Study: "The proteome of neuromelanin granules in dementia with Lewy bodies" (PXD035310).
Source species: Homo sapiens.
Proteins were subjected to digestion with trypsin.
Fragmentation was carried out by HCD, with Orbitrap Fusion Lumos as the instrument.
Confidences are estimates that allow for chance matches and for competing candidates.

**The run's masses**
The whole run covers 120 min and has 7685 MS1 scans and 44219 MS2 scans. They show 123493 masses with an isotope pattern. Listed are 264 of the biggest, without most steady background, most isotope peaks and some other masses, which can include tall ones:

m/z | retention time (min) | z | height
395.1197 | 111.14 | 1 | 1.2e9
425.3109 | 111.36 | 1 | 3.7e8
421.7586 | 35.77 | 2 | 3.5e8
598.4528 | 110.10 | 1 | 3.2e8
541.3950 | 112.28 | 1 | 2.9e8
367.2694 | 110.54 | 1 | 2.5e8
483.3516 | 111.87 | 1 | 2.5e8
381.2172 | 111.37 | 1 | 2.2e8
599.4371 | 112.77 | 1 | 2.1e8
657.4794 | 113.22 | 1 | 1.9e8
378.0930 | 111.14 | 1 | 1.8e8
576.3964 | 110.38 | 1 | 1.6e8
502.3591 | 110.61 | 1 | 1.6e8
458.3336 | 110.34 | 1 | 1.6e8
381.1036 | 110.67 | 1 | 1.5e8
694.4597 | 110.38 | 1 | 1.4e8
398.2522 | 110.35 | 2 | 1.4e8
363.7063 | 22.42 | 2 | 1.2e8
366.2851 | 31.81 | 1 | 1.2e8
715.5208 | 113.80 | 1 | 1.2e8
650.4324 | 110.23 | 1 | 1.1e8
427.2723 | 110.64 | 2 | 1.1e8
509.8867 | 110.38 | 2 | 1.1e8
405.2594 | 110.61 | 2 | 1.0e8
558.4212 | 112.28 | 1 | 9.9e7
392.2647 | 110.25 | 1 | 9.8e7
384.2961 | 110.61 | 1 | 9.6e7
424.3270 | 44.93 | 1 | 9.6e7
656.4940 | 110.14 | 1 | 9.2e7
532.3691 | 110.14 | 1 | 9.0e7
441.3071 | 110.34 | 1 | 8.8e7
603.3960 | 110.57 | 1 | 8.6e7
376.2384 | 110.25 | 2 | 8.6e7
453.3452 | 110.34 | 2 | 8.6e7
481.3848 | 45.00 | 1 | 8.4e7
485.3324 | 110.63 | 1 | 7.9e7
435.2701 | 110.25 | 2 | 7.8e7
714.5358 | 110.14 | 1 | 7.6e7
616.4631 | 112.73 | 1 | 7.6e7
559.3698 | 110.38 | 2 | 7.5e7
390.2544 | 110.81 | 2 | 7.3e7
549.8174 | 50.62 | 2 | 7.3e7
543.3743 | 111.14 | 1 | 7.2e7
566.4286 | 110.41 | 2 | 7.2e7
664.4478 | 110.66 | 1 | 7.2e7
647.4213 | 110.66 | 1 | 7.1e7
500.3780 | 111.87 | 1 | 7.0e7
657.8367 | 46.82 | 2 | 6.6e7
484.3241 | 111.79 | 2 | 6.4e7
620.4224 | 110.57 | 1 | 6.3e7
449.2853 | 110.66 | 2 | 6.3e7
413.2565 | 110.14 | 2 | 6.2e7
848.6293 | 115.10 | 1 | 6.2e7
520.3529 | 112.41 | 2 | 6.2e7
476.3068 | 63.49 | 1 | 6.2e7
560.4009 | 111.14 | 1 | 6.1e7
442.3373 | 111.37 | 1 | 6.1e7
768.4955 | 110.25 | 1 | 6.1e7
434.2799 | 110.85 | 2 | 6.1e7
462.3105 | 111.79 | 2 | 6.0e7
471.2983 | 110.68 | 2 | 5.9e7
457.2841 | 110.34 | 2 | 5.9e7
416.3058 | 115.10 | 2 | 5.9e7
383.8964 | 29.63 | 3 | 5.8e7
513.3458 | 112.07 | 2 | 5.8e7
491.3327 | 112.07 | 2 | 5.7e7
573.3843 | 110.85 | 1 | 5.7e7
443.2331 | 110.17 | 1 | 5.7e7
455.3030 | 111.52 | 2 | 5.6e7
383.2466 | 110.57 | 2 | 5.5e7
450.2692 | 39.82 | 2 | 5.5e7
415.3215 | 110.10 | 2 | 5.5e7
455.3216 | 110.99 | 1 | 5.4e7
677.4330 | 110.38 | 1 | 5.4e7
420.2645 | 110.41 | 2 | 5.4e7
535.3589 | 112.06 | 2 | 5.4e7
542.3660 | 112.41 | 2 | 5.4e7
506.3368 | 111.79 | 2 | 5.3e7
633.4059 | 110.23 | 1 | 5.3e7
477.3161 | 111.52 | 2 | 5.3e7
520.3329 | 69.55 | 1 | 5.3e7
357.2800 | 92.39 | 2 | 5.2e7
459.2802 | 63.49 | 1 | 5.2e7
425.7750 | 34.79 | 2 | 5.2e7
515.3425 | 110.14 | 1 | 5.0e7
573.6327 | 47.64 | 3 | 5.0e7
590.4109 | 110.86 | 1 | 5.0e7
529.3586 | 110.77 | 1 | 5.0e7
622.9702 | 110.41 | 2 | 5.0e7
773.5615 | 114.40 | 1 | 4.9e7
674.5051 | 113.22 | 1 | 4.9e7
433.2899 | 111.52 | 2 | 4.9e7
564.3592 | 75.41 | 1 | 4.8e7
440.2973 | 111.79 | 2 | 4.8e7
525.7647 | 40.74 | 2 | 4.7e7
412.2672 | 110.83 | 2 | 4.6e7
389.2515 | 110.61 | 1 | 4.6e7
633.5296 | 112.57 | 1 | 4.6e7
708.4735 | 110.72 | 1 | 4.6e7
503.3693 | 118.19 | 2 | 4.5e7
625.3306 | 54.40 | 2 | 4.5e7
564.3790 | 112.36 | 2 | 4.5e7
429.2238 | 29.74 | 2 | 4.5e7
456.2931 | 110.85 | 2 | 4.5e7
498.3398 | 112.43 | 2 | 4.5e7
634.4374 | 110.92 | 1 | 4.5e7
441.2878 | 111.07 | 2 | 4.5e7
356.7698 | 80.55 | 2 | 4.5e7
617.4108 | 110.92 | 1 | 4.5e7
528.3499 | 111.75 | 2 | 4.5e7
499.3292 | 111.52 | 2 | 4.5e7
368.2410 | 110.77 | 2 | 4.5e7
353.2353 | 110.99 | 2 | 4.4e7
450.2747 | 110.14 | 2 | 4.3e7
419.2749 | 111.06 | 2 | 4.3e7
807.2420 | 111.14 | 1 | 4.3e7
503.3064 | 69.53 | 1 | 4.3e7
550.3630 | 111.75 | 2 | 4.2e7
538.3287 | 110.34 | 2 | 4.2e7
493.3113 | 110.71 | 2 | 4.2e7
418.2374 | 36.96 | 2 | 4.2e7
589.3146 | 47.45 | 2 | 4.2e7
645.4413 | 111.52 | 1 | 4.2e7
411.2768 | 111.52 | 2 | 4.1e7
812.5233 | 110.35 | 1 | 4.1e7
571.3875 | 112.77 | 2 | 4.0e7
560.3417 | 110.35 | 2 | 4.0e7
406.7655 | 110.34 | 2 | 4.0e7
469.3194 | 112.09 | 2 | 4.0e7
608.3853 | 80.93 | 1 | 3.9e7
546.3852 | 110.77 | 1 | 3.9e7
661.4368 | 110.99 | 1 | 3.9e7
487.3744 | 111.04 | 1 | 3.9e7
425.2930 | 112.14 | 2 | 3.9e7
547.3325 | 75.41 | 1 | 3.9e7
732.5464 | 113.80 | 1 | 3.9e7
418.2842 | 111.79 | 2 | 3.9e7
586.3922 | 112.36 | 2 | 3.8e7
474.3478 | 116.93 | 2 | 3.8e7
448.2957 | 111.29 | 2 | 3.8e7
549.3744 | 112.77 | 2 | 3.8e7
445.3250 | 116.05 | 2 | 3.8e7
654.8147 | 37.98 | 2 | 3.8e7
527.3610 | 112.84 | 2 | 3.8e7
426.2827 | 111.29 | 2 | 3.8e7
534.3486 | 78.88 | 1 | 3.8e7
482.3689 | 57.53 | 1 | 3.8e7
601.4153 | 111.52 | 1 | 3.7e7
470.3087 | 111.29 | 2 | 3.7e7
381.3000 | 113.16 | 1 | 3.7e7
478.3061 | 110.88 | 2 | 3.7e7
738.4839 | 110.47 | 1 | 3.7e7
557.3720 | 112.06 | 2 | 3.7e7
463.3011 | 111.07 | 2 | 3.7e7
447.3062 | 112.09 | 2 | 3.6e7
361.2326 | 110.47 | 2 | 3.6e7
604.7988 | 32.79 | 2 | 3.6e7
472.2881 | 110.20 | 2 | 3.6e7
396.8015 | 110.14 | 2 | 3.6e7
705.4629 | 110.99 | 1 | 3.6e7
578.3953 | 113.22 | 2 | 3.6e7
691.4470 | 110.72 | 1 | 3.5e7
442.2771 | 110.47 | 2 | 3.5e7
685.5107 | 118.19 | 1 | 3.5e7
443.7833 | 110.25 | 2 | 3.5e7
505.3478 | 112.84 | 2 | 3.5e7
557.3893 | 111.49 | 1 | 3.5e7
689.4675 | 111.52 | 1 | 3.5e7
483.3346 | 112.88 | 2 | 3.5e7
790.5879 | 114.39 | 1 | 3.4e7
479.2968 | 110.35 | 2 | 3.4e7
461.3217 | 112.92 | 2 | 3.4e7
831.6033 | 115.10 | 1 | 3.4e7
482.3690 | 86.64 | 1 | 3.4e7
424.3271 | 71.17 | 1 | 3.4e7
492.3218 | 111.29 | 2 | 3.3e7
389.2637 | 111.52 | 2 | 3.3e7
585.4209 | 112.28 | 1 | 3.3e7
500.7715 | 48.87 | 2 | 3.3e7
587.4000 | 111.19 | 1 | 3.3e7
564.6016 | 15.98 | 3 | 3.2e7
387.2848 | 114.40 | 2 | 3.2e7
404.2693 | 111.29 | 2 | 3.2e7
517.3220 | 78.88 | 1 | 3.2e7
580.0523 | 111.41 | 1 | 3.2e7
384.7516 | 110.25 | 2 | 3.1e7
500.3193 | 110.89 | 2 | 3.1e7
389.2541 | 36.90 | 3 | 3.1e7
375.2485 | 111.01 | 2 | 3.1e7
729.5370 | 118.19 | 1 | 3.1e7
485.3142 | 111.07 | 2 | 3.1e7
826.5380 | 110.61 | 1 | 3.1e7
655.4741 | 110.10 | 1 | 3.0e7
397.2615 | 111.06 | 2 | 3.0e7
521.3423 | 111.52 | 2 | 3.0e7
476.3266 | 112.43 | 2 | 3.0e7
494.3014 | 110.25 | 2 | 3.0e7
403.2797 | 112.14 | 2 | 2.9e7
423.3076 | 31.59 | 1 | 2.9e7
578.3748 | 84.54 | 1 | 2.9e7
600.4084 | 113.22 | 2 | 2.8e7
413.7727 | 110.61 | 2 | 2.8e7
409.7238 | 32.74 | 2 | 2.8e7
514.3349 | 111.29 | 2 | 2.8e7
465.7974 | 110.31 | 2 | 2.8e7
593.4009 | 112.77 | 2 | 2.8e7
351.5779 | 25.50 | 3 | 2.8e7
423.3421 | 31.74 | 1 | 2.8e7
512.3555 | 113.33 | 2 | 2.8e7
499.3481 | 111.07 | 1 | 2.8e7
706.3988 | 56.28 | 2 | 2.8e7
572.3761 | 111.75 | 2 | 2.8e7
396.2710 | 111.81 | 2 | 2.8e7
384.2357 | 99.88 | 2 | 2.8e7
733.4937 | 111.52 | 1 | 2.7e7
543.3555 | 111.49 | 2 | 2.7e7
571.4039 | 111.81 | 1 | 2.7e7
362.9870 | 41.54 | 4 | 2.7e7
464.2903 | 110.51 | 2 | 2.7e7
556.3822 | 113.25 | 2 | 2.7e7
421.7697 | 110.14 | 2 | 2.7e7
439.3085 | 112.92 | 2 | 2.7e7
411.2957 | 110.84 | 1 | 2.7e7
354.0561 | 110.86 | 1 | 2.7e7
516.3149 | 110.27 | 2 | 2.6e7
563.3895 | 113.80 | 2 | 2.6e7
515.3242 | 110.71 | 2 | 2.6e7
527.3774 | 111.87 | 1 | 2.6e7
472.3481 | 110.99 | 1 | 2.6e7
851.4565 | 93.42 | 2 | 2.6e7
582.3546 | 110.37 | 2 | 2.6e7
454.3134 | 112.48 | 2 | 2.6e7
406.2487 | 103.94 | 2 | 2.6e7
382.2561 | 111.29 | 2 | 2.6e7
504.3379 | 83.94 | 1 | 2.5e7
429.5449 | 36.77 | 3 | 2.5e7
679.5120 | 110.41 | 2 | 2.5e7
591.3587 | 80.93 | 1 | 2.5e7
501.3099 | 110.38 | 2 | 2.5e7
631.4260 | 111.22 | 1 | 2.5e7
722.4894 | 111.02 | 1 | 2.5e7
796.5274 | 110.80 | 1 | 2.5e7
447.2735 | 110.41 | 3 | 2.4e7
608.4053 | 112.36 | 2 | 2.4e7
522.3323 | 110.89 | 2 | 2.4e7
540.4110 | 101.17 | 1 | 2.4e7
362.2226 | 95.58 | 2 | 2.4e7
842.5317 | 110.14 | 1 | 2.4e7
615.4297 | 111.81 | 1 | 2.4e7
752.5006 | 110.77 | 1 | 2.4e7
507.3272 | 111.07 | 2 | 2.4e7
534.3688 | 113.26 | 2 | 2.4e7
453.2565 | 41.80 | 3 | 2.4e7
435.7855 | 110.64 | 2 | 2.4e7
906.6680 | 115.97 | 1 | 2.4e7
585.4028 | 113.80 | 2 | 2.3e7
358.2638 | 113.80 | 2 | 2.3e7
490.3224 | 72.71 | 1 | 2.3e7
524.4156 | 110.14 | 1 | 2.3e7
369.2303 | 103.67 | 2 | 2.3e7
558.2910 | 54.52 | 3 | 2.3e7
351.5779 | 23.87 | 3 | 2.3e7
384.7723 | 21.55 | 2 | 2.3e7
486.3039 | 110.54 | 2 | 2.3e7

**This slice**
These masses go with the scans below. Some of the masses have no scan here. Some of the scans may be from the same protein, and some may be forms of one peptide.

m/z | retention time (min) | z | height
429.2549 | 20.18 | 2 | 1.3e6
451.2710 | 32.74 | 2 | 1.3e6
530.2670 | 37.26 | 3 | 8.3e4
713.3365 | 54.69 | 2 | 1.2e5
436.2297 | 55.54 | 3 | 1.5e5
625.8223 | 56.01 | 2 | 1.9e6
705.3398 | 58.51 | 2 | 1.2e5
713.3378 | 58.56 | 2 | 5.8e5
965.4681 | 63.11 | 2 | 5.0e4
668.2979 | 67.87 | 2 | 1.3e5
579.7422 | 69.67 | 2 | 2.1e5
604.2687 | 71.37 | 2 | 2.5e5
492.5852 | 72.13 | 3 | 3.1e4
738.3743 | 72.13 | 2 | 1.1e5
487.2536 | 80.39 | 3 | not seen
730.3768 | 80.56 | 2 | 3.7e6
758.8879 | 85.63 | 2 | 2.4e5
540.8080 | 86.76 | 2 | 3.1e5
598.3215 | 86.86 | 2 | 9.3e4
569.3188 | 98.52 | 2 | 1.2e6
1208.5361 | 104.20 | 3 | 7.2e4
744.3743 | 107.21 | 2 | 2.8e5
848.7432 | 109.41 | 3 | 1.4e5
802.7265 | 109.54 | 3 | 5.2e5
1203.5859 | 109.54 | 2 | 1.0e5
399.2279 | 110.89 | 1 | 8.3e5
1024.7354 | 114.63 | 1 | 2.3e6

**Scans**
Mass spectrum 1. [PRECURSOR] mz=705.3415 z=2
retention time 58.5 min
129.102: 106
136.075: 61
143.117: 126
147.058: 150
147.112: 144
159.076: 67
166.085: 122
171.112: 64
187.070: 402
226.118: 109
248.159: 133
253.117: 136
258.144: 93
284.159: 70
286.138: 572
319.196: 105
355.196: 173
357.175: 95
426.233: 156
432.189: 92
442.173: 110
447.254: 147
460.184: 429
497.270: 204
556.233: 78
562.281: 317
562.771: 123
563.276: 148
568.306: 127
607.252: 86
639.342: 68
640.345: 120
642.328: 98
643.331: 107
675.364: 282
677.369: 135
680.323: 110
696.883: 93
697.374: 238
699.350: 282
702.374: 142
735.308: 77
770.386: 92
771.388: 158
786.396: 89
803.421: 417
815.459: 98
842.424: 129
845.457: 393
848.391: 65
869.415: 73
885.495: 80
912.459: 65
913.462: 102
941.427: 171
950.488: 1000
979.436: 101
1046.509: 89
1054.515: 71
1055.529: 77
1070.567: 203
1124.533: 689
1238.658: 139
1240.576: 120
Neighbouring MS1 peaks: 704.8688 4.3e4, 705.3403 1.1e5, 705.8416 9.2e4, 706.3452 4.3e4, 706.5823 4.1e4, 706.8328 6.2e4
Identified fragments: 147.112: y1+ +K; 248.159: y2+ +T; 319.196: y3+ +A; 447.254: y4+ +Q; 562.281: y5+ +D; 675.364: y6+ +I; 803.421: y7+ +Q; 950.488: y8+ +F; 460.184: b4+; 607.252: b5+ +F; 735.308: b6+ +Q; 848.391: b7+ +I; 129.102: y1-H2O+; 786.396: y7-NH3+; 442.173: b4-H2O+; 432.189: a4+; 357.175: internal QID
Likeliest peptide: (cam)-DGVMFQIDQATK (50%); else DGVM(cam)FQIDQATK (15%); else none of these (35%)
Same sequence; the site is what is uncertain.
Source protein: Mammalian ependymin-related protein 1 (EPDR1, Q9UM22), if the peptide is right

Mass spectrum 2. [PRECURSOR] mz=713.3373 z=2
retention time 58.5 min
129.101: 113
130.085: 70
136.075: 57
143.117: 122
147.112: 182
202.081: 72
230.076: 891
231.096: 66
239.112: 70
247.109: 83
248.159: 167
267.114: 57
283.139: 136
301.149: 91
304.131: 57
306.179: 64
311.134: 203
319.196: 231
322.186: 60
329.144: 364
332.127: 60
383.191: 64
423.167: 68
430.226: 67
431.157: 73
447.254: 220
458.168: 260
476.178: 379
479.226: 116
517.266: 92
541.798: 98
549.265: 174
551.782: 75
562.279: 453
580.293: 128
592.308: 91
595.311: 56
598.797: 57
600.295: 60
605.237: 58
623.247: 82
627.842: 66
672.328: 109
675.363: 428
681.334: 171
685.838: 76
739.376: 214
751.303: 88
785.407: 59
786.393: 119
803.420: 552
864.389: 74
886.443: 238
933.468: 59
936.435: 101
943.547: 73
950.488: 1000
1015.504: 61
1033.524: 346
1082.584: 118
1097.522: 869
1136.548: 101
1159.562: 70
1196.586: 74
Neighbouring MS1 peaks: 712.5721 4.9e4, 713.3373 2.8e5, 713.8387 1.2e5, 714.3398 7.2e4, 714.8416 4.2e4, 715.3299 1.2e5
Identified fragments: 147.112: y1+ +K; 248.159: y2+ +T; 319.196: y3+ +A; 447.254: y4+ +Q; 562.279: y5+ +D; 675.363: y6+ +I; 803.420: y7+ +Q; 950.488: y8+ +F; 1097.522: y9+ +M(ox); 549.265: y9++; 1196.586: y10+ +V; 598.797: y10++; 230.076: b2+ +(cam)-DG; 329.144: b3+ +V; 476.178: b4+ +M(ox); 623.247: b5+ +F; 751.303: b6+ +Q; 864.389: b7+ +I; 129.101: y1-H2O+; 130.085: y1-NH3+; 430.226: y4-NH3+; 785.407: y7-H2O+; 786.393: y7-NH3+; 933.468: y8-NH3+; 1033.524: y9-CH4SO+; 517.266: y9-CH4SO++; 311.134: b3-H2O+; 458.168: b4-H2O+; 605.237: b5-H2O+; 202.081: a2+; 301.149: a3+; 681.334: precursor-CH4SO++; 247.109: internal VM(ox); 304.131: internal GVM(ox); 423.167: internal M(ox)FQ
Likeliest peptide: (cam)-DGVM(ox)FQIDQATK (65%); else D(cam)GVM(ox)FQIDQATK (10%); else none of these (25%)
Same sequence; the site is what is uncertain.
Source protein: Mammalian ependymin-related protein 1 (EPDR1, Q9UM22), if the peptide is right

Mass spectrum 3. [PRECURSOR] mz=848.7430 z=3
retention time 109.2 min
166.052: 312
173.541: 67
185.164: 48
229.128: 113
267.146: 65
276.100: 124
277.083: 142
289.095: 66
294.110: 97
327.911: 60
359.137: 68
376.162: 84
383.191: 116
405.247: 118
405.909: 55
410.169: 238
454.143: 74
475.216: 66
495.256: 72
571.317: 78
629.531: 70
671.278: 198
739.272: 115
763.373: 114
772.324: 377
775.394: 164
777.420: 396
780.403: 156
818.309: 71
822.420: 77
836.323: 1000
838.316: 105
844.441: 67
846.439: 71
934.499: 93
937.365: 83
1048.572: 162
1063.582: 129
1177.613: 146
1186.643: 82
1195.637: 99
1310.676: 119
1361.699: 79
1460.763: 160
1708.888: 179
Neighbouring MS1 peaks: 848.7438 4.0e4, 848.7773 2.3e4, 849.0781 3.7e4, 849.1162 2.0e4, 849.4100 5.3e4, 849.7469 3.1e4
Identified fragments: 166.052: y1+ +M(ox); 294.110: y2+ +Q; 454.143: y3+ +C(cam); 739.272: y6+ +PST; 836.323: y7+ +P; 937.365: y8+ +T; 410.169: b3+ +FFD; 934.499: b8+; 1177.613: b10+ +KD; 1361.699: b12+ +PS; 1460.763: b13+ +V; 1708.888: b15+ +FT; 276.100: y2-H2O+; 277.083: y2-NH3+; 772.324: y7-CH4SO+; 818.309: y7-H2O+; 846.439: b15-NH3++; 267.146: a2+; 289.095: internal C(cam)Q; 383.191: internal TPPS; 671.278: internal PPSTC(cam)Q
Likeliest peptide: FFDIQLGIKDPSVFTPPSTC(cam)QM(ox) (99%)
Source protein: Mammalian ependymin-related protein 1 (EPDR1, Q9UM22)

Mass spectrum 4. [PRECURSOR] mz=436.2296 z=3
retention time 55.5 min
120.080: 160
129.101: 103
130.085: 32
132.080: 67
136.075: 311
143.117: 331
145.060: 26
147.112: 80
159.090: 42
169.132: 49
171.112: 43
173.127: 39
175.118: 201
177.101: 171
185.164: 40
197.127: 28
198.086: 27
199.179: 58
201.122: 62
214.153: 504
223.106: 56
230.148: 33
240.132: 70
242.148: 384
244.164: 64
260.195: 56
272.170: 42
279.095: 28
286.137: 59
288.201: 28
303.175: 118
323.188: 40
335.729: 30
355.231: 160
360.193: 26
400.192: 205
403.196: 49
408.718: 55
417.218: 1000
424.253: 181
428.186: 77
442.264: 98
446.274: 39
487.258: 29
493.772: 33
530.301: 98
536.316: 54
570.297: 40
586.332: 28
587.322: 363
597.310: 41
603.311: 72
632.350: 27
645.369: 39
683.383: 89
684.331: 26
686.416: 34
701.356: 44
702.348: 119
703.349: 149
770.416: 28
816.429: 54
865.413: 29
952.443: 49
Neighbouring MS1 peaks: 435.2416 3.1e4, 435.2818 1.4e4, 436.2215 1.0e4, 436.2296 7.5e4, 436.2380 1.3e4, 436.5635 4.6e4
Identified fragments: 175.118: y1+ +R; 303.175: y2+ +Q; 417.218: y3+ +N; 530.301: y4+ +L; 587.322: y5+ +G; 702.348: y6+ +D; 865.413: y7+ +Y; 952.443: y8+ +S; 242.148: b2+ +(cam)-AL; 355.231: b3+ +L; 442.264: b4+ +S; 400.192: y3-NH3+; 570.297: y5-NH3+; 684.331: y6-H2O+; 424.253: b4-H2O+; 214.153: a2+; 143.117: internal GL-CO; 171.112: internal GL; 173.127: internal LS-CO; 201.122: internal LS; 279.095: internal YD; 286.137: internal DGL; 136.075: Imm-Y
Likeliest peptide: (cam)-ALLSYDGLNQR (70%); else none of these (30%)
Source protein: Mammalian ependymin-related protein 1 (EPDR1, Q9UM22), if the peptide is right

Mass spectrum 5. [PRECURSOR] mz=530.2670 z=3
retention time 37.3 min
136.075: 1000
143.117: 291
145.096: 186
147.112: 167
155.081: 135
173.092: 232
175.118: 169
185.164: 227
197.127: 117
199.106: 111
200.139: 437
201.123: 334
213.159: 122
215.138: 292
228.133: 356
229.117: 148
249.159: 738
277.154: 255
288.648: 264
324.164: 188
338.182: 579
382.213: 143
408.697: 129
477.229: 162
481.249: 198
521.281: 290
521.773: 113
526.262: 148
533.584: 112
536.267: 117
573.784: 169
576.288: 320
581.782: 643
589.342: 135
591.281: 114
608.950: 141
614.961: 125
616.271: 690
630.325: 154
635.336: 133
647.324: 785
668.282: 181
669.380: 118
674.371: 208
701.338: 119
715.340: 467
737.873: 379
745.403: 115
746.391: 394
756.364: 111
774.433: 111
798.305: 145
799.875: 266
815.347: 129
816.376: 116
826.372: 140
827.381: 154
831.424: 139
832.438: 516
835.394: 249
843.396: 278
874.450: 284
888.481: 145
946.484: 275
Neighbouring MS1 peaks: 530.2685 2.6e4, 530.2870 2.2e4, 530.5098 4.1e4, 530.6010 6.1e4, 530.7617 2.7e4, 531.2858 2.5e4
Identified fragments: 175.118: y1+ +R; 338.182: y2+ +Y; 616.271: y4+ +YD; 715.340: y5+ +V; 843.396: y6+ +Q; 197.127: b2+ +VP; 576.288: b5+ +H(cam)NA; 288.648: b5++; 647.324: b6+ +A; 324.164: b6++; 746.391: b7+ +V; 874.450: b8+ +Q; 826.372: y6-NH3+; 591.281: y10-NH3++; 136.075: Imm-Y
Likeliest peptide: VPH(cam)NAAVQVYDYR (65%); else (cam)-VPHNAAVQVYDYR (10%); else none of these (25%)
Same sequence; the site is what is uncertain.
Source protein: Major vault protein (MVP, Q14764), if the peptide is right

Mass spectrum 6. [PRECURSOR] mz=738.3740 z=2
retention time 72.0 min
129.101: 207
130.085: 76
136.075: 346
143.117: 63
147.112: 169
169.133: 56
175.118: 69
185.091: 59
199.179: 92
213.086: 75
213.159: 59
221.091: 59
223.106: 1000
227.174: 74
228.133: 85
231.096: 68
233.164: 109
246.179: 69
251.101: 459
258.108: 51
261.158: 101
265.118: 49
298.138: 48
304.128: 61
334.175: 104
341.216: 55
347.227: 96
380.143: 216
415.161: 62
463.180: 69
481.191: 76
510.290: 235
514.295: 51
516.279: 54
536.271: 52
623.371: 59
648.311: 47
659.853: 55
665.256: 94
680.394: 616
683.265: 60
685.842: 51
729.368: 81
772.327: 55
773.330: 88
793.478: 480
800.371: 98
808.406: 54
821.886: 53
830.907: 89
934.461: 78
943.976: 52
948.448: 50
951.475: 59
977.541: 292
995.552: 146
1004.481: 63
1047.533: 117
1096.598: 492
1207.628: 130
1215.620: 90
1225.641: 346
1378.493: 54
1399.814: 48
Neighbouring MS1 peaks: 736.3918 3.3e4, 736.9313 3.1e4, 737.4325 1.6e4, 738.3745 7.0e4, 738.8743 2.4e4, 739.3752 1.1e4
Identified fragments: 147.112: y1+ +K; 246.179: y2+ +V; 347.227: y3+ +T; 510.290: y4+ +Y; 623.371: y5+ +I; 680.394: y6+ +G; 793.478: y7+ +I; 995.552: y8+ +W(ox); 1096.598: y9+ +T; 1225.641: y10+ +E; 251.101: b2+ +SY; 380.143: b3+ +E; 481.191: b4+ +T; 683.265: b5+ +W(ox); 129.101: y1-H2O+; 130.085: y1-NH3+; 977.541: y8-H2O+; 1207.628: y10-H2O+; 463.180: b4-H2O+; 665.256: b5-H2O+; 948.448: b8-H2O+; 223.106: a2+; 729.368: precursor-H2O++; 213.086: internal ET-H2O; 231.096: internal ET; 265.118: internal YT; 304.128: internal TW(ox); 334.175: internal GIY; 136.075: Imm-Y
Likeliest peptide: SYETW(ox)IGIYTVK (90%)
Source protein: Mammalian ependymin-related protein 1 (EPDR1, Q9UM22)

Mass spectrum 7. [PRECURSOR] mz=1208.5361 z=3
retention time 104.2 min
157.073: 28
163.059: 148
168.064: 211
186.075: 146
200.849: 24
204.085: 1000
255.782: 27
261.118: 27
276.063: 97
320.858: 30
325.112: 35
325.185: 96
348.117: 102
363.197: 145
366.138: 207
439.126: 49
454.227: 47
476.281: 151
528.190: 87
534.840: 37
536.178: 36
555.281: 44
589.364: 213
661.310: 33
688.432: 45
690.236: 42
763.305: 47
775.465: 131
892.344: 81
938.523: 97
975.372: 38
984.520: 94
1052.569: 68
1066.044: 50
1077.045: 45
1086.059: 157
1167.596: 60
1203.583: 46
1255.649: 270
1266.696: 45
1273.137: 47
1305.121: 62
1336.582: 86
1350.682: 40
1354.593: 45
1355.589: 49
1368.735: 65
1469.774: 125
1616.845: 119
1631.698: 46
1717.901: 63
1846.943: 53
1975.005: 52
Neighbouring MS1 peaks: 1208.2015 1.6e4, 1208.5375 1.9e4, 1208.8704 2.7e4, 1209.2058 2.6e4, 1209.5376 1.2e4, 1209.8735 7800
Identified fragments: 363.197: y3+ +STR; 476.281: y4+ +L; 589.364: y5+ +I; 688.432: y6+ +V; 775.465: y7+ +S; 938.523: y8+ +Y; 1052.569: y9+ +N; 1266.696: y11+ +TI; 984.520: y17++; 1066.044: y18++ +Y; 276.063: b2+ +DC(cam); 439.126: b3+ +Y; 536.178: b4+ +P; 763.305: b6+ +VQ; 892.344: b7+ +E; 1354.593: b11+; 1631.698: b13+ +NY; 1336.582: b11-H2O+; 168.064: HexNAc-2H2O oxonium; 186.075: HexNAc-H2O oxonium; 204.085: HexNAc oxonium; 366.138: HexHexNAc oxonium; 528.190: Hex2HexNAc oxonium; 1203.583: Y0++; 1305.121: Y1++; 325.185: internal PVQ; 454.227: internal PVQE; 1355.589: b11+ isotope
Likeliest peptide: DC(cam)YPVQETFTIN(HexNAc2Hex5)YSVILSTR at M+1 (90%)
Source protein: Mammalian ependymin-related protein 1 (EPDR1, Q9UM22)

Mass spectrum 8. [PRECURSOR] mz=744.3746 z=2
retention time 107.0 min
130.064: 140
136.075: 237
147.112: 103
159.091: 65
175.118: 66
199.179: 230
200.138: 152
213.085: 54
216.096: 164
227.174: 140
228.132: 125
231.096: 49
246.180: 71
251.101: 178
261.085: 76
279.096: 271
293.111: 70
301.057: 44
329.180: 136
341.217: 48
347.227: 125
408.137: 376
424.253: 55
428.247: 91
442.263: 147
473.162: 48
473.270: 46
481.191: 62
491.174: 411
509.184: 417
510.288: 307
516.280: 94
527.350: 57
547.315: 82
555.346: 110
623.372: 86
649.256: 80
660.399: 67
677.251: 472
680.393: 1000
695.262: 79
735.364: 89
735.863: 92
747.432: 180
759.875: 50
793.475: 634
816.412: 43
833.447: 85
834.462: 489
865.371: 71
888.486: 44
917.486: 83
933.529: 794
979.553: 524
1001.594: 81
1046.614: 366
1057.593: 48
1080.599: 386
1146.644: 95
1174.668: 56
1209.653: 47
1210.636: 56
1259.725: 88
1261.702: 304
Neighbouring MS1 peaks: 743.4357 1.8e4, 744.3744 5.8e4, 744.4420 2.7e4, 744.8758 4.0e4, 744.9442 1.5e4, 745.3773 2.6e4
Relative to scan 6, this peptide measures about 12.00 Da heavier. Recurring here: that scan's y1+, y2+, y3+, y4+, y5+, y6+ and y7+. Shifted by that mass: that scan's b5+ to 695.262.
Identified fragments: 147.112: y1+ +K; 246.180: y2+ +V; 347.227: y3+ +T; 510.288: y4+ +Y; 623.372: y5+ +I; 680.393: y6+ +G; 793.475: y7+ +I; 979.553: y8+ +W; 1080.599: y9+ +T; 1209.653: y10+ +E; 279.096: b2+ +(fo)-SY; 408.137: b3+ +E; 509.184: b4+ +T; 695.262: b5+ +W; 865.371: b7+ +IG; 261.085: b2-H2O+; 491.174: b4-H2O+; 677.251: b5-H2O+; 251.101: a2+; 481.191: a4+; 735.364: precursor-H2O++; 735.863: precursor-NH3++; 213.085: internal ET-H2O; 231.096: internal ET; 293.111: internal YE; 136.075: Imm-Y; 159.091: Imm-W
Likeliest peptide: (fo)-SYETWIGIYTVK (90%)
Source protein: Mammalian ependymin-related protein 1 (EPDR1, Q9UM22)

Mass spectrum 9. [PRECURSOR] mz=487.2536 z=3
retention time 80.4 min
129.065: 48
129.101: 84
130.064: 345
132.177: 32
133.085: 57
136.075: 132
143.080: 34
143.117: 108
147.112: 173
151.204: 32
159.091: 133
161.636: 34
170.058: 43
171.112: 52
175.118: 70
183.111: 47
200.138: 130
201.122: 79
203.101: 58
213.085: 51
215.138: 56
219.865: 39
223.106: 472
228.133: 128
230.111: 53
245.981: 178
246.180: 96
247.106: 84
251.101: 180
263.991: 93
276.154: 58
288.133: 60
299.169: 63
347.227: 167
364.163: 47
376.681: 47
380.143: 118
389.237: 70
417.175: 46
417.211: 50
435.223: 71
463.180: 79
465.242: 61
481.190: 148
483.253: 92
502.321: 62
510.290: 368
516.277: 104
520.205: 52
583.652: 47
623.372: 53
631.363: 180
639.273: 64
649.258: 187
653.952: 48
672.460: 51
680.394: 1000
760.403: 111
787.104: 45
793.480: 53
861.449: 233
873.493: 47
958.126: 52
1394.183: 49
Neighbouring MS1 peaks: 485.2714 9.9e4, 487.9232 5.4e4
Relative to scan 6, this peptide measures about 15.99 Da lighter. Recurring here: that scan's b4+, y1+, y2+, y3+, y4+, y5+, y6+ and y7+.
Identified fragments: 147.112: y1+ +K; 246.180: y2+ +V; 347.227: y3+ +T; 510.290: y4+ +Y; 623.372: y5+ +I; 680.394: y6+ +G; 793.480: y7+ +I; 251.101: b2+ +SY; 380.143: b3+ +E; 481.190: b4+ +T; 129.101: y1-H2O+; 463.180: b4-H2O+; 649.258: b5-H2O+; 223.106: a2+; 143.117: internal IG-CO; 171.112: internal IG; 183.111: internal TV-H2O; 201.122: internal TV; 288.133: internal TW; 417.175: internal ETW; 435.223: internal GIYT; 136.075: Imm-Y; 159.091: Imm-W
Likeliest peptide: SYETWIGIYTVK (99%)
Source protein: Mammalian ependymin-related protein 1 (EPDR1, Q9UM22)

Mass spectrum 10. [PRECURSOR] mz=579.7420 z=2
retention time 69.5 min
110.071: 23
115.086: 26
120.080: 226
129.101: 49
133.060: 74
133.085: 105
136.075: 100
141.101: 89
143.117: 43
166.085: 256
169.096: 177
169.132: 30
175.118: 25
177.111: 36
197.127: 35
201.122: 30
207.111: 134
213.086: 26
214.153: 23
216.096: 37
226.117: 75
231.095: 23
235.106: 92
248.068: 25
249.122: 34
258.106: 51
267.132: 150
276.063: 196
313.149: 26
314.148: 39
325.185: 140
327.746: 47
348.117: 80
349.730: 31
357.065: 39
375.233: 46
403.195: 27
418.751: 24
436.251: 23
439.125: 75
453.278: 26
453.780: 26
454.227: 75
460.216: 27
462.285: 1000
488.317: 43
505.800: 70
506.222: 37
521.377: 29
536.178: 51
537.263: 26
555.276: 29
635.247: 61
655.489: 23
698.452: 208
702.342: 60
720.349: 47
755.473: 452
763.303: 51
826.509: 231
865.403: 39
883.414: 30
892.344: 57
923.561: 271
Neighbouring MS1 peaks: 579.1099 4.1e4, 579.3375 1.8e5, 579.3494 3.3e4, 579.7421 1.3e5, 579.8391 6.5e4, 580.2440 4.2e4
Identified fragments: 166.085: y1+ +F; 267.132: y2+ +T; 720.349: y6+; 883.414: y7+ +Y; 276.063: b2+ +DC(cam); 439.125: b3+ +Y; 536.178: b4+ +P; 635.247: b5+ +V; 763.303: b6+ +Q; 892.344: b7+ +E; 249.122: y2-H2O+; 506.222: y4-H2O+; 702.342: y6-H2O+; 865.403: y7-H2O+; 248.068: a2+; 325.185: internal PVQ; 454.227: internal PVQE; 555.276: internal PVQET; 120.080: Imm-F; 136.075: Imm-Y
Likeliest peptide: DC(cam)YPVQETF (99%)
Source protein: Mammalian ependymin-related protein 1 (EPDR1, Q9UM22)

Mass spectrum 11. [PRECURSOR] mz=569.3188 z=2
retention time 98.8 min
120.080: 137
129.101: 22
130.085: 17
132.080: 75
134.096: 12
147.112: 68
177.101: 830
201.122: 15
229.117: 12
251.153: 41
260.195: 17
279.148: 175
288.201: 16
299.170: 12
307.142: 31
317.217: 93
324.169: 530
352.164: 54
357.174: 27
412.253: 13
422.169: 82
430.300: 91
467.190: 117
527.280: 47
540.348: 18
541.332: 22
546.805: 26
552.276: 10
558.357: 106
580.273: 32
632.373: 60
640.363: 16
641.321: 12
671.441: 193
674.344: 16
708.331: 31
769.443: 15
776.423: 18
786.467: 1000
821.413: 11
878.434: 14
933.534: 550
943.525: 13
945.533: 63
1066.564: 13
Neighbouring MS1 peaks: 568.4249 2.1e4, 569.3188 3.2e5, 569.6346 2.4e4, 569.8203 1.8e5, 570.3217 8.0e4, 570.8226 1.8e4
Identified fragments: 147.112: y1+ +K; 260.195: y2+ +I; 317.217: y3+ +G; 430.300: y4+ +L; 558.357: y5+ +Q; 671.441: y6+ +I; 786.467: y7+ +D; 933.534: y8+ +F; 352.164: b2+ +(cam)-FF; 467.190: b3+ +D; 580.273: b4+ +I; 708.331: b5+ +Q; 821.413: b6+ +L; 878.434: b7+ +G; 129.101: y1-H2O+; 130.085: y1-NH3+; 541.332: y5-NH3+; 769.443: y7-NH3+; 177.101: a1+; 324.169: a2+; 552.276: a4+; 201.122: internal DI-CO; 229.117: internal DI; 299.170: internal QLG; 357.174: internal DIQ; 412.253: internal IQLG; 120.080: Imm-F
Likeliest peptide: (cam)-FFDIQLGIK (80%); else none of these (20%)
Source protein: Mammalian ependymin-related protein 1 (EPDR1, Q9UM22), if the peptide is right

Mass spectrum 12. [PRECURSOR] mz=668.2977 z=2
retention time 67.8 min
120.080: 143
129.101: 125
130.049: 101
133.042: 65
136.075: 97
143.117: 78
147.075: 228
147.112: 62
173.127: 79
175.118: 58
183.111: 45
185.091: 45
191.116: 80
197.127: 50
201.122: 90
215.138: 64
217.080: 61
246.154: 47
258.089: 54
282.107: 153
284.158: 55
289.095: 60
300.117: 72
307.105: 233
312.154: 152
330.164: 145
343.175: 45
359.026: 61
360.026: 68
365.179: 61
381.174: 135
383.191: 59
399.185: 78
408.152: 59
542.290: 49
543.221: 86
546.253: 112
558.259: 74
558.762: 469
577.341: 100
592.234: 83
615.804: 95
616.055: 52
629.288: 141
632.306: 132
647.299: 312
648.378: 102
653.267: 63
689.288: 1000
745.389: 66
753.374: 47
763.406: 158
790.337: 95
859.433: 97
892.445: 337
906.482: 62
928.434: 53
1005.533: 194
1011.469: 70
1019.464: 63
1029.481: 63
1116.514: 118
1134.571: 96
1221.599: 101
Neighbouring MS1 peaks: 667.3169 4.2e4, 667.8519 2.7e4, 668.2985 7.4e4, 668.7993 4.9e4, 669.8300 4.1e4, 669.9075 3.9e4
Identified fragments: 147.075: y1+ +Q; 307.105: y2+ +C(cam); 408.152: y3+ +T; 592.234: y5+ +PS; 689.288: y6+ +P; 790.337: y7+ +T; 300.117: b3+ +DPS; 399.185: b4+ +V; 546.253: b5+ +F; 647.299: b6+ +T; 928.434: b9+ +PPS; 1029.481: b10+ +T; 130.049: y1-NH3+; 289.095: y2-H2O+; 282.107: b3-H2O+; 381.174: b4-H2O+; 629.288: b6-H2O+; 1011.469: b10-H2O+; 185.091: a2+; 284.158: internal PSV; 383.191: internal TPPS; 543.221: internal PPSTC(cam); 120.080: Imm-F; 133.042: Imm-C(cam)
Likeliest peptide: DPSVFTPPSTC(cam)Q (99%)
Source protein: Mammalian ependymin-related protein 1 (EPDR1, Q9UM22)

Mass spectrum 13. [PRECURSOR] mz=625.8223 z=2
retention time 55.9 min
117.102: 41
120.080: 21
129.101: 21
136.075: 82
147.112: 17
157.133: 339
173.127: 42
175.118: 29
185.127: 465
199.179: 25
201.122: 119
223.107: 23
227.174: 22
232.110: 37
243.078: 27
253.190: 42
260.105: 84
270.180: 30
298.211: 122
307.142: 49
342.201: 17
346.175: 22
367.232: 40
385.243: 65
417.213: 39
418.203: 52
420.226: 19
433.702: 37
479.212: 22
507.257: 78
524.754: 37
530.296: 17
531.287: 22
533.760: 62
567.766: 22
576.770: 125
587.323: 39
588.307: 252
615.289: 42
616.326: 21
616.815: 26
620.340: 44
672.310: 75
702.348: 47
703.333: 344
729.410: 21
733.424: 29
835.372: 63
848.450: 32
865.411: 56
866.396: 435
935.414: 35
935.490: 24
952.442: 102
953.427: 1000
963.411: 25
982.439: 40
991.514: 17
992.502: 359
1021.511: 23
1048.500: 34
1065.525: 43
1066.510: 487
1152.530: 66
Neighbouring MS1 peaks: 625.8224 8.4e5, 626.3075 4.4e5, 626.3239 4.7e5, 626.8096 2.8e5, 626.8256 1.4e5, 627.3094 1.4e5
Identified fragments: 175.118: y1+ +R; 418.203: y3+ +NQ(deam); 531.287: y4+ +L; 588.307: y5+ +G; 703.333: y6+ +D; 866.396: y7+ +Y; 433.702: y7++; 953.427: y8+ +S; 1066.510: y9+ +L; 533.760: y9++; 185.127: b2+ +AL; 298.211: b3+ +L; 385.243: b4+ +S; 935.414: y8-H2O+; 1048.500: y9-H2O+; 524.754: y9-H2O++; 367.232: b4-H2O+; 530.296: b5-H2O+; 702.348: b7-H2O+; 157.133: a2+; 616.815: precursor-H2O++; 173.127: internal LS-CO; 199.179: internal LL-CO; 201.122: internal LS; 227.174: internal LL; 479.212: internal LSYD; 136.075: Imm-Y
Likeliest peptide: ALLSYDGLNQ(deam)R (65%); else ALLSYDGLN(deam)QR (35%)
Same sequence; the site is what is uncertain.
Source protein: Mammalian ependymin-related protein 1 (EPDR1, Q9UM22)

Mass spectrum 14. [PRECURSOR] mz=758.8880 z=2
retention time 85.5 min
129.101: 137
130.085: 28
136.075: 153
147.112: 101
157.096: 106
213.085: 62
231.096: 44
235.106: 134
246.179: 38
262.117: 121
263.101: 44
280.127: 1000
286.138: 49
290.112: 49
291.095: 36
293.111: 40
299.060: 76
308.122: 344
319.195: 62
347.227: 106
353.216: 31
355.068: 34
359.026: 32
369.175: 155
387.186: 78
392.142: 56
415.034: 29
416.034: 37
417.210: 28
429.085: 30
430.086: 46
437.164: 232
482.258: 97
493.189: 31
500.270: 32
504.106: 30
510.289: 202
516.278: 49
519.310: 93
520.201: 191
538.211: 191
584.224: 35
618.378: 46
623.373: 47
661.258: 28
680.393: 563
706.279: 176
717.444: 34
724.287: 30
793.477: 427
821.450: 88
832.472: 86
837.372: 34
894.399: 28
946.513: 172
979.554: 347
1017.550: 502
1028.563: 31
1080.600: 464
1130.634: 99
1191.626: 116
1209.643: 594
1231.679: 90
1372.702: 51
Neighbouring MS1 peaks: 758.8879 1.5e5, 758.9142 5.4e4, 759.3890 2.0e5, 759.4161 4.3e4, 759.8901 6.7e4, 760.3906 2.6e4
Compared with scan 9, this peptide measures about 57.02 Da heavier. Recurring here: scan 9's y1+, y2+, y3+, y4+, y5+, y6+ and y7+. Moved by the same mass: that scan's b2+ to 308.122, b3+ to 437.164, b4+ to 538.211.
Identified fragments: 147.112: y1+ +K; 246.179: y2+ +V; 347.227: y3+ +T; 510.289: y4+ +Y; 623.373: y5+ +I; 680.393: y6+ +G; 793.477: y7+ +I; 979.554: y8+ +W; 1080.600: y9+ +T; 1209.643: y10+ +E; 1372.702: y11+ +Y; 308.122: b2+ +(cam)-SY; 437.164: b3+ +E; 538.211: b4+ +T; 724.287: b5+ +W; 837.372: b6+ +I; 894.399: b7+ +G; 129.101: y1-H2O+; 130.085: y1-NH3+; 1191.626: y10-H2O+; 290.112: b2-H2O+; 520.201: b4-H2O+; 706.279: b5-H2O+; 280.127: a2+; 213.085: internal ET-H2O; 231.096: internal ET; 293.111: internal YE; 136.075: Imm-Y
Likeliest peptide: (cam)-SYETWIGIYTVK (80%); else none of these (20%)
Source protein: Mammalian ependymin-related protein 1 (EPDR1, Q9UM22), if the peptide is right

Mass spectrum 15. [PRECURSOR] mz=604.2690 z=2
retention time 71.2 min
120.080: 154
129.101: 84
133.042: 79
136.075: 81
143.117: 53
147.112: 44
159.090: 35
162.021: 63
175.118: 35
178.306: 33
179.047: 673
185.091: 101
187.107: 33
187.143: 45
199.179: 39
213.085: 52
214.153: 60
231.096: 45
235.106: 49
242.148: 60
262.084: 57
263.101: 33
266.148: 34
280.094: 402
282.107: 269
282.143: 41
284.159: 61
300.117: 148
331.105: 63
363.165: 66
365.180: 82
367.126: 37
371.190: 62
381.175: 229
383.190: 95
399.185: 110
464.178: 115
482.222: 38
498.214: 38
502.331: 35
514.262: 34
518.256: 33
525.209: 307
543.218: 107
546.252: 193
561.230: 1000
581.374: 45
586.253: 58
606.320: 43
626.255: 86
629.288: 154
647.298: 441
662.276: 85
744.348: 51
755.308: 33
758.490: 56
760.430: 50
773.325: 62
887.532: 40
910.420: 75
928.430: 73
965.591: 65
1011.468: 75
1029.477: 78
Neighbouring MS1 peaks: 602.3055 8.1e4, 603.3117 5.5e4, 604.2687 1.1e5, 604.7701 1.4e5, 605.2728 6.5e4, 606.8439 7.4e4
Relative to scan 12, this peptide measures about 128.06 Da lighter. The peaks in common include that scan's b3+, b4+, b5+, b6+, b9+ and b10+. Shifted by that mass: that scan's y2+ to 179.047 (y1+ here), y3+ to 280.094 (y2+ here), y5+ to 464.178 (y4+ here), y6+ to 561.230 (y5+ here), y7+ to 662.276 (y6+ here).
Identified fragments: 179.047: y1+ +C(cam); 280.094: y2+ +T; 367.126: y3+ +S; 464.178: y4+ +P; 561.230: y5+ +P; 662.276: y6+ +T; 213.085: b2+ +DP; 300.117: b3+ +S; 399.185: b4+ +V; 546.252: b5+ +F; 647.298: b6+ +T; 744.348: b7+ +P; 928.430: b9+ +PS; 1029.477: b10+ +T; 262.084: y2-H2O+; 543.218: y5-H2O+; 282.107: b3-H2O+; 381.175: b4-H2O+; 629.288: b6-H2O+; 910.420: b9-H2O+; 1011.468: b10-H2O+; 185.091: a2+; 371.190: a4+; 518.256: a5+; 187.107: internal SV; 266.148: internal PSV-H2O; 282.143: internal PPS; 284.159: internal PSV; 383.190: internal TPPS; 120.080: Imm-F; 133.042: Imm-C(cam)
Likeliest peptide: DPSVFTPPSTC(cam) (99%)
Source protein: Mammalian ependymin-related protein 1 (EPDR1, Q9UM22)

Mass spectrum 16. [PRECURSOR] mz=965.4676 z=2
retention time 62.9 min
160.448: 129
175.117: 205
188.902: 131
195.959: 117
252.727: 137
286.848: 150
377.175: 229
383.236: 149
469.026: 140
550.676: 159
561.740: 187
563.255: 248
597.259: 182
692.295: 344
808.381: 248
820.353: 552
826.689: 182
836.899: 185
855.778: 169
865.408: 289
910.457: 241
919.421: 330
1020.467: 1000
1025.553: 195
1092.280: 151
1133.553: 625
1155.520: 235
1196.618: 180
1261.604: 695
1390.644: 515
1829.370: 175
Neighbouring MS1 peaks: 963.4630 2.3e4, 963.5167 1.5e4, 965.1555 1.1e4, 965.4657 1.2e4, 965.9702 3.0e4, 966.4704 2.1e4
Identified fragments: 175.117: y1+ +R; 377.175: y3+ +SD; 563.255: y4+ +W; 692.295: y5+ +E; 820.353: y6+ +Q; 919.421: y7+ +V; 1020.467: y8+ +T; 1133.553: y9+ +I; 1261.604: y10+ +Q; 1390.644: y11+ +E; 808.381: y13++ +PQ; 836.899: y14++ +G; 865.408: y15++ +G; 910.457: b9+
Likeliest peptide: SIGGPQEQITVQEWSDR (99%)
Source protein: Mammalian ependymin-related protein 1 (EPDR1, Q9UM22)

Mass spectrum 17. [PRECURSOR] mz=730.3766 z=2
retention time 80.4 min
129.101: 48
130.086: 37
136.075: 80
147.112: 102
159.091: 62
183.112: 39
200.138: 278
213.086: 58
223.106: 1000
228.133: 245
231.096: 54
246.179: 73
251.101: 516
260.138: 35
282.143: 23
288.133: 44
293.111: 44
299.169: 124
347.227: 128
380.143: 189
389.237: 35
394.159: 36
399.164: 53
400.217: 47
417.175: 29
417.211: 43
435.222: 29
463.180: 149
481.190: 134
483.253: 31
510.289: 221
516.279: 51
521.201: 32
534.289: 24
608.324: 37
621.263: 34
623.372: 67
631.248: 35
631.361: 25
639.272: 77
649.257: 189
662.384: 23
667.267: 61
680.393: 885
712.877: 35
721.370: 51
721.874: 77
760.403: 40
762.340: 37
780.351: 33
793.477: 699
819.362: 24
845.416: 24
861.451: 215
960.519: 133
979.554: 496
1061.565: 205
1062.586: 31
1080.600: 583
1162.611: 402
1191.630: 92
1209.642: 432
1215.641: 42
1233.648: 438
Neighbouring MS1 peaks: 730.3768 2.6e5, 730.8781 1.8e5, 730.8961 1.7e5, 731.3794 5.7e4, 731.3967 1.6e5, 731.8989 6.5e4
Same neutral mass as scan 9, at another charge and at about the same time. Recurring here: scan 9's b4+, y1+, y2+, y3+, y4+, y5+, y6+ and y7+.
Identified fragments: 147.112: y1+ +K; 246.179: y2+ +V; 347.227: y3+ +T; 510.289: y4+ +Y; 623.372: y5+ +I; 680.393: y6+ +G; 793.477: y7+ +I; 979.554: y8+ +W; 1080.600: y9+ +T; 1209.642: y10+ +E; 251.101: b2+ +SY; 380.143: b3+ +E; 481.190: b4+ +T; 667.267: b5+ +W; 780.351: b6+ +I; 129.101: y1-H2O+; 130.086: y1-NH3+; 662.384: y6-H2O+; 1062.586: y9-H2O+; 1191.630: y10-H2O+; 463.180: b4-H2O+; 649.257: b5-H2O+; 762.340: b6-H2O+; 819.362: b7-H2O+; 223.106: a2+; 639.272: a5+; 721.370: precursor-H2O++; 213.086: internal ET-H2O; 231.096: internal ET; 260.138: internal TW-CO; 288.133: internal TW; 293.111: internal YE; 394.159: internal YET; 399.164: internal ETW-H2O; 417.175: internal ETW; 435.222: internal GIYT; 136.075: Imm-Y; 159.091: Imm-W; 721.874: precursor-H2O++ isotope
Likeliest peptide: SYETWIGIYTVK (99%)
Source protein: Mammalian ependymin-related protein 1 (EPDR1, Q9UM22)
Probably co-isolated: NLATTVTEEILEK [z=2] - 228.133: b2+; 299.169: b3+; 389.237: y3+; 400.217: b4+; 631.361: y5+; 760.403: y6+; 861.451: y7+; 960.519: y8+; 1061.565: y9+; 1162.611: y10+; 1233.648: y11+

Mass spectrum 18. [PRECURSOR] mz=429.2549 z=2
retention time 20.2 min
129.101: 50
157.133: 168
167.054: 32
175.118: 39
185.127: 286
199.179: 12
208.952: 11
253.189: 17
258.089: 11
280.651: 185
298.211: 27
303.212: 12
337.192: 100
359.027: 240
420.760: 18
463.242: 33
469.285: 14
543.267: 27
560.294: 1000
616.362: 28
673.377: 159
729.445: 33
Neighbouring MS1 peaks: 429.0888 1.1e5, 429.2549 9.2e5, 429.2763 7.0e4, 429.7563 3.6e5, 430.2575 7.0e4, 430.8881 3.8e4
Identified fragments: 175.118: y1+ +R; 303.212: y2+ +K; 463.242: y3+ +C(cam); 560.294: y4+ +P; 280.651: y4++; 673.377: y5+ +I; 337.192: y5++; 185.127: b2+ +AL; 298.211: b3+ +I; 543.267: y4-NH3+; 157.133: a2+; 258.089: internal PC(cam)
Likeliest peptide: ALIPC(cam)KR (99%)
Source protein: Mammalian ependymin-related protein 1 (EPDR1, Q9UM22)

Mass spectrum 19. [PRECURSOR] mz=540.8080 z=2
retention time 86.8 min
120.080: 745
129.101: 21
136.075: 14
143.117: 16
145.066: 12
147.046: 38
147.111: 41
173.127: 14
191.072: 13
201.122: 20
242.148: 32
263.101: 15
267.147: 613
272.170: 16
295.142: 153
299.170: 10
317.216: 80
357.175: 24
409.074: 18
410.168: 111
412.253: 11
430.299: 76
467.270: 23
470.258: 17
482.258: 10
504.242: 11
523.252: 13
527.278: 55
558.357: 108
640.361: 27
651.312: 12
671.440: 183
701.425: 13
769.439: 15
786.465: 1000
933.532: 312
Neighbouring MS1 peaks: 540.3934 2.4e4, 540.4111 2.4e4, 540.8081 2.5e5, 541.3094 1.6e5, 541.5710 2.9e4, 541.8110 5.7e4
Identified fragments: 147.111: y1+ +K; 317.216: y3+ +GI; 430.299: y4+ +L; 558.357: y5+ +Q; 671.440: y6+ +I; 786.465: y7+ +D; 933.532: y8+ +F; 467.270: y8++; 295.142: b2+ +FF; 410.168: b3+ +D; 523.252: b4+ +I; 651.312: b5+ +Q; 129.101: y1-H2O+; 769.439: y7-NH3+; 267.147: a2+; 242.148: internal IQ; 263.101: internal FD; 299.170: internal QLG; 357.175: internal DIQ; 412.253: internal IQLG; 470.258: internal DIQL; 504.242: internal FDIQ; 120.080: Imm-F
Likeliest peptide: FFDIQLGIK (99%)
Source protein: Mammalian ependymin-related protein 1 (EPDR1, Q9UM22)

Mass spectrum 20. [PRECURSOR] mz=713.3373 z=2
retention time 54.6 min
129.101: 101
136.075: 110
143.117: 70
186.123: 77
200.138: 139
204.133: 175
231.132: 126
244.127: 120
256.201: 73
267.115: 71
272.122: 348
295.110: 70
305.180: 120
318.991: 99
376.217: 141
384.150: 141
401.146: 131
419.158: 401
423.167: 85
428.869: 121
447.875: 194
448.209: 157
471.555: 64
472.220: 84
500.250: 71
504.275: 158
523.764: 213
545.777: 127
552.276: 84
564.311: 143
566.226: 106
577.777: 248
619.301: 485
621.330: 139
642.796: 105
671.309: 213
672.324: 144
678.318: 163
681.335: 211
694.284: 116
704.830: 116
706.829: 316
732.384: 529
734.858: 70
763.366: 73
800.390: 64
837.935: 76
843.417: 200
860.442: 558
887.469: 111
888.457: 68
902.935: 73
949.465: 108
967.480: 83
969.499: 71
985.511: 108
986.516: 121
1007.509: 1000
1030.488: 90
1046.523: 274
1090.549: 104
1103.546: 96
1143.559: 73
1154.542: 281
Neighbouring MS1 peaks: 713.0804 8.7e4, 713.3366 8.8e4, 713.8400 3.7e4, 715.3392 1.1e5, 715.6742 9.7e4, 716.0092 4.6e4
Identified fragments: none
Likeliest peptide: not identified

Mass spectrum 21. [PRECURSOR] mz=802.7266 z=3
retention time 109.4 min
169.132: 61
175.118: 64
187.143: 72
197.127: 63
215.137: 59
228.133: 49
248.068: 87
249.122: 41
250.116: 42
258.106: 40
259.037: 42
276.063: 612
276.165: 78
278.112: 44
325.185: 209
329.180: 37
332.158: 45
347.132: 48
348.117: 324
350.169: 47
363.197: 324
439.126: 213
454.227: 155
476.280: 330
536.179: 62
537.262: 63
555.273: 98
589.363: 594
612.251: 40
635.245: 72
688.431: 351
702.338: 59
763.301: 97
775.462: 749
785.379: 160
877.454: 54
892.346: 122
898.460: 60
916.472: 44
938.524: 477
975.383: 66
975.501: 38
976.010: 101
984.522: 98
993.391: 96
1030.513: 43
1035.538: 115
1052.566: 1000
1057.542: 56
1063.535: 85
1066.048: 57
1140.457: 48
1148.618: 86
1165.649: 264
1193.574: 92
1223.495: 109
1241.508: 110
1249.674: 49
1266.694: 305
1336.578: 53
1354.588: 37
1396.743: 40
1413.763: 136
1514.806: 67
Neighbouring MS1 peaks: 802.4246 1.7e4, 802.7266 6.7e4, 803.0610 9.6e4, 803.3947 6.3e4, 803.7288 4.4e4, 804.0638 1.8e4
Relative to scan 10, this peptide measures about 1247.69 Da heavier. The peaks in common include scan 10's b2+, b3+, b4+, b5+, b6+ and b7+. Shifted by that mass: scan 10's y1+ to 1413.763 (y12+ here), y2+ to 1514.806 (y13+ here).
Identified fragments: 175.118: y1+ +R; 276.165: y2+ +T; 363.197: y3+ +S; 476.280: y4+ +L; 589.363: y5+ +I; 688.431: y6+ +V; 775.462: y7+ +S; 938.524: y8+ +Y; 1052.566: y9+ +N; 1165.649: y10+ +I; 1266.694: y11+ +T; 1413.763: y12+ +F; 1514.806: y13+ +T; 984.522: y17++; 1066.048: y18++ +Y; 276.063: b2+ +DC(cam); 439.126: b3+ +Y; 536.179: b4+ +P; 635.245: b5+ +V; 763.301: b6+ +Q; 892.346: b7+ +E; 993.391: b8+ +T; 1140.457: b9+ +F; 1241.508: b10+ +T; 1354.588: b11+ +I; 1035.538: y9-NH3+; 1148.618: y10-NH3+; 1249.674: y11-NH3+; 1396.743: y12-NH3+; 877.454: y15-H2O++; 976.010: y17-NH3++; 1057.542: y18-NH3++; 975.383: b8-H2O+; 1223.495: b10-H2O+; 1336.578: b11-H2O+; 248.068: a2+; 169.132: internal PV-CO; 187.143: internal TI-CO; 197.127: internal PV; 215.137: internal TI; 228.133: internal VQ; 249.122: internal TF; 250.116: internal NY-CO; 258.106: internal QE; 278.112: internal NY; 325.185: internal PVQ; 329.180: internal TIN; 332.158: internal TFT-H2O; 350.169: internal TFT; 454.227: internal PVQE; 555.273: internal PVQET; 702.338: internal PVQETF
Likeliest peptide: DC(cam)YPVQETFTINYSVILSTR (99%)
Source protein: Mammalian ependymin-related protein 1 (EPDR1, Q9UM22)

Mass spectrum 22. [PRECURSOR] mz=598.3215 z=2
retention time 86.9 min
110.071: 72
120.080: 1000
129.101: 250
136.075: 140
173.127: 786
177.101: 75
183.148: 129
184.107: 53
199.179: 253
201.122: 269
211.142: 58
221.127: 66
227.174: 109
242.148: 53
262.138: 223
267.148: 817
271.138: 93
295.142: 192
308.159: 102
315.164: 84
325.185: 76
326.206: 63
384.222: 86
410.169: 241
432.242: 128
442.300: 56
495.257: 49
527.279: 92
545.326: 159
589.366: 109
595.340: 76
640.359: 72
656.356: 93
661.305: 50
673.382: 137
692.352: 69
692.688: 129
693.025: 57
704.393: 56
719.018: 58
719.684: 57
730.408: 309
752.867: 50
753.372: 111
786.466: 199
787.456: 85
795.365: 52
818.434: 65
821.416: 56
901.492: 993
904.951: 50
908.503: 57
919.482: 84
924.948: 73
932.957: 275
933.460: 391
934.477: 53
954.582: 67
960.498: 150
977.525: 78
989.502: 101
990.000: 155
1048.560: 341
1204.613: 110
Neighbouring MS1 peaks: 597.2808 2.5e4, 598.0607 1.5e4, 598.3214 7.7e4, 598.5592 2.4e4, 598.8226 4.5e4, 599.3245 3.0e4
Against scan 19, the neutral mass is about 115.03 Da heavier. Recurring here: scan 19's b2+ and b3+. Shifted by that mass: that scan's y1+ to 262.138 (y2+ here), y3+ to 432.242 (y4+ here), y4+ to 545.326 (y5+ here), y5+ to 673.382 (y6+ here), y6+ to 786.466 (y7+ here).
Identified fragments: 262.138: y2+ +KD; 432.242: y4+ +GI; 545.326: y5+ +L; 673.382: y6+ +Q; 786.466: y7+ +I; 901.492: y8+ +D; 1048.560: y9+ +F; 295.142: b2+ +FF; 410.169: b3+ +D; 821.416: b7+; 656.356: y6-NH3+; 267.148: a2+; 242.148: internal IQ; 120.080: Imm-F
Likeliest peptide: FFDIQLGIKD (99%)
Source protein: Mammalian ependymin-related protein 1 (EPDR1, Q9UM22)

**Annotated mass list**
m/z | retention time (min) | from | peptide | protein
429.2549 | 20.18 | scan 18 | ALIPC(cam)KR | EPDR1
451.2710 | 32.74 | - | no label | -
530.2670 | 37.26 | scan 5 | VPH(cam)NAAVQVYDYR (uncertain) | MVP, if the peptide is right
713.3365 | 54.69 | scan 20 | no label | -
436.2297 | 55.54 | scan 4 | (cam)-ALLSYDGLNQR (uncertain) | EPDR1, if the peptide is right
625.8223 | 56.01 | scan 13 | ALLSYDGLNQ(deam)R (site uncertain) | EPDR1
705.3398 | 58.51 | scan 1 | (cam)-DGVMFQIDQATK (uncertain) | EPDR1, if the peptide is right
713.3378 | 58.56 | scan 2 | (cam)-DGVM(ox)FQIDQATK (uncertain) | EPDR1, if the peptide is right
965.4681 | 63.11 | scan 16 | SIGGPQEQITVQEWSDR | EPDR1
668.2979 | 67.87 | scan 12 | DPSVFTPPSTC(cam)Q | EPDR1
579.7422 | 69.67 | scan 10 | DC(cam)YPVQETF | EPDR1
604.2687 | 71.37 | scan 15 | DPSVFTPPSTC(cam) | EPDR1
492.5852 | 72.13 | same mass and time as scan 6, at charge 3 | SYETW(ox)IGIYTVK | EPDR1
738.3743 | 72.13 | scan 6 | SYETW(ox)IGIYTVK | EPDR1
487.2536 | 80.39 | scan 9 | SYETWIGIYTVK | EPDR1
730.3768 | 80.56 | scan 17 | SYETWIGIYTVK | EPDR1
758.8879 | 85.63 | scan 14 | (cam)-SYETWIGIYTVK (uncertain) | EPDR1, if the peptide is right
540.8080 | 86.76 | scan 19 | FFDIQLGIK | EPDR1
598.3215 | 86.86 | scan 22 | FFDIQLGIKD | EPDR1
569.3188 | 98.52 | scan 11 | (cam)-FFDIQLGIK (uncertain) | EPDR1, if the peptide is right
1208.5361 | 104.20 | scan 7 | DC(cam)YPVQETFTIN(HexNAc2Hex5)YSVILSTR at M+1 | EPDR1
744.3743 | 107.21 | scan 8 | (fo)-SYETWIGIYTVK | EPDR1
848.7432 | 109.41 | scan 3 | FFDIQLGIKDPSVFTPPSTC(cam)QM(ox) | EPDR1
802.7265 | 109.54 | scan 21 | DC(cam)YPVQETFTINYSVILSTR | EPDR1
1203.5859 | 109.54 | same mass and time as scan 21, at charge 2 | DC(cam)YPVQETFTINYSVILSTR | EPDR1
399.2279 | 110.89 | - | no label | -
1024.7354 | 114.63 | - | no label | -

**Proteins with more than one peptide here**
- Scans 3, 6, 7, 8, 9, 10, 12, 13, 15, 16, 17, 18, 19, 21 and 22: 11 peptides of Mammalian ependymin-related protein 1 (EPDR1, Q9UM22). These scans cover residues 65-75, 84-90, 138-154 and 159-212 of its 224 residues. Scans 1, 2, 4, 11 and 14 may belong here too.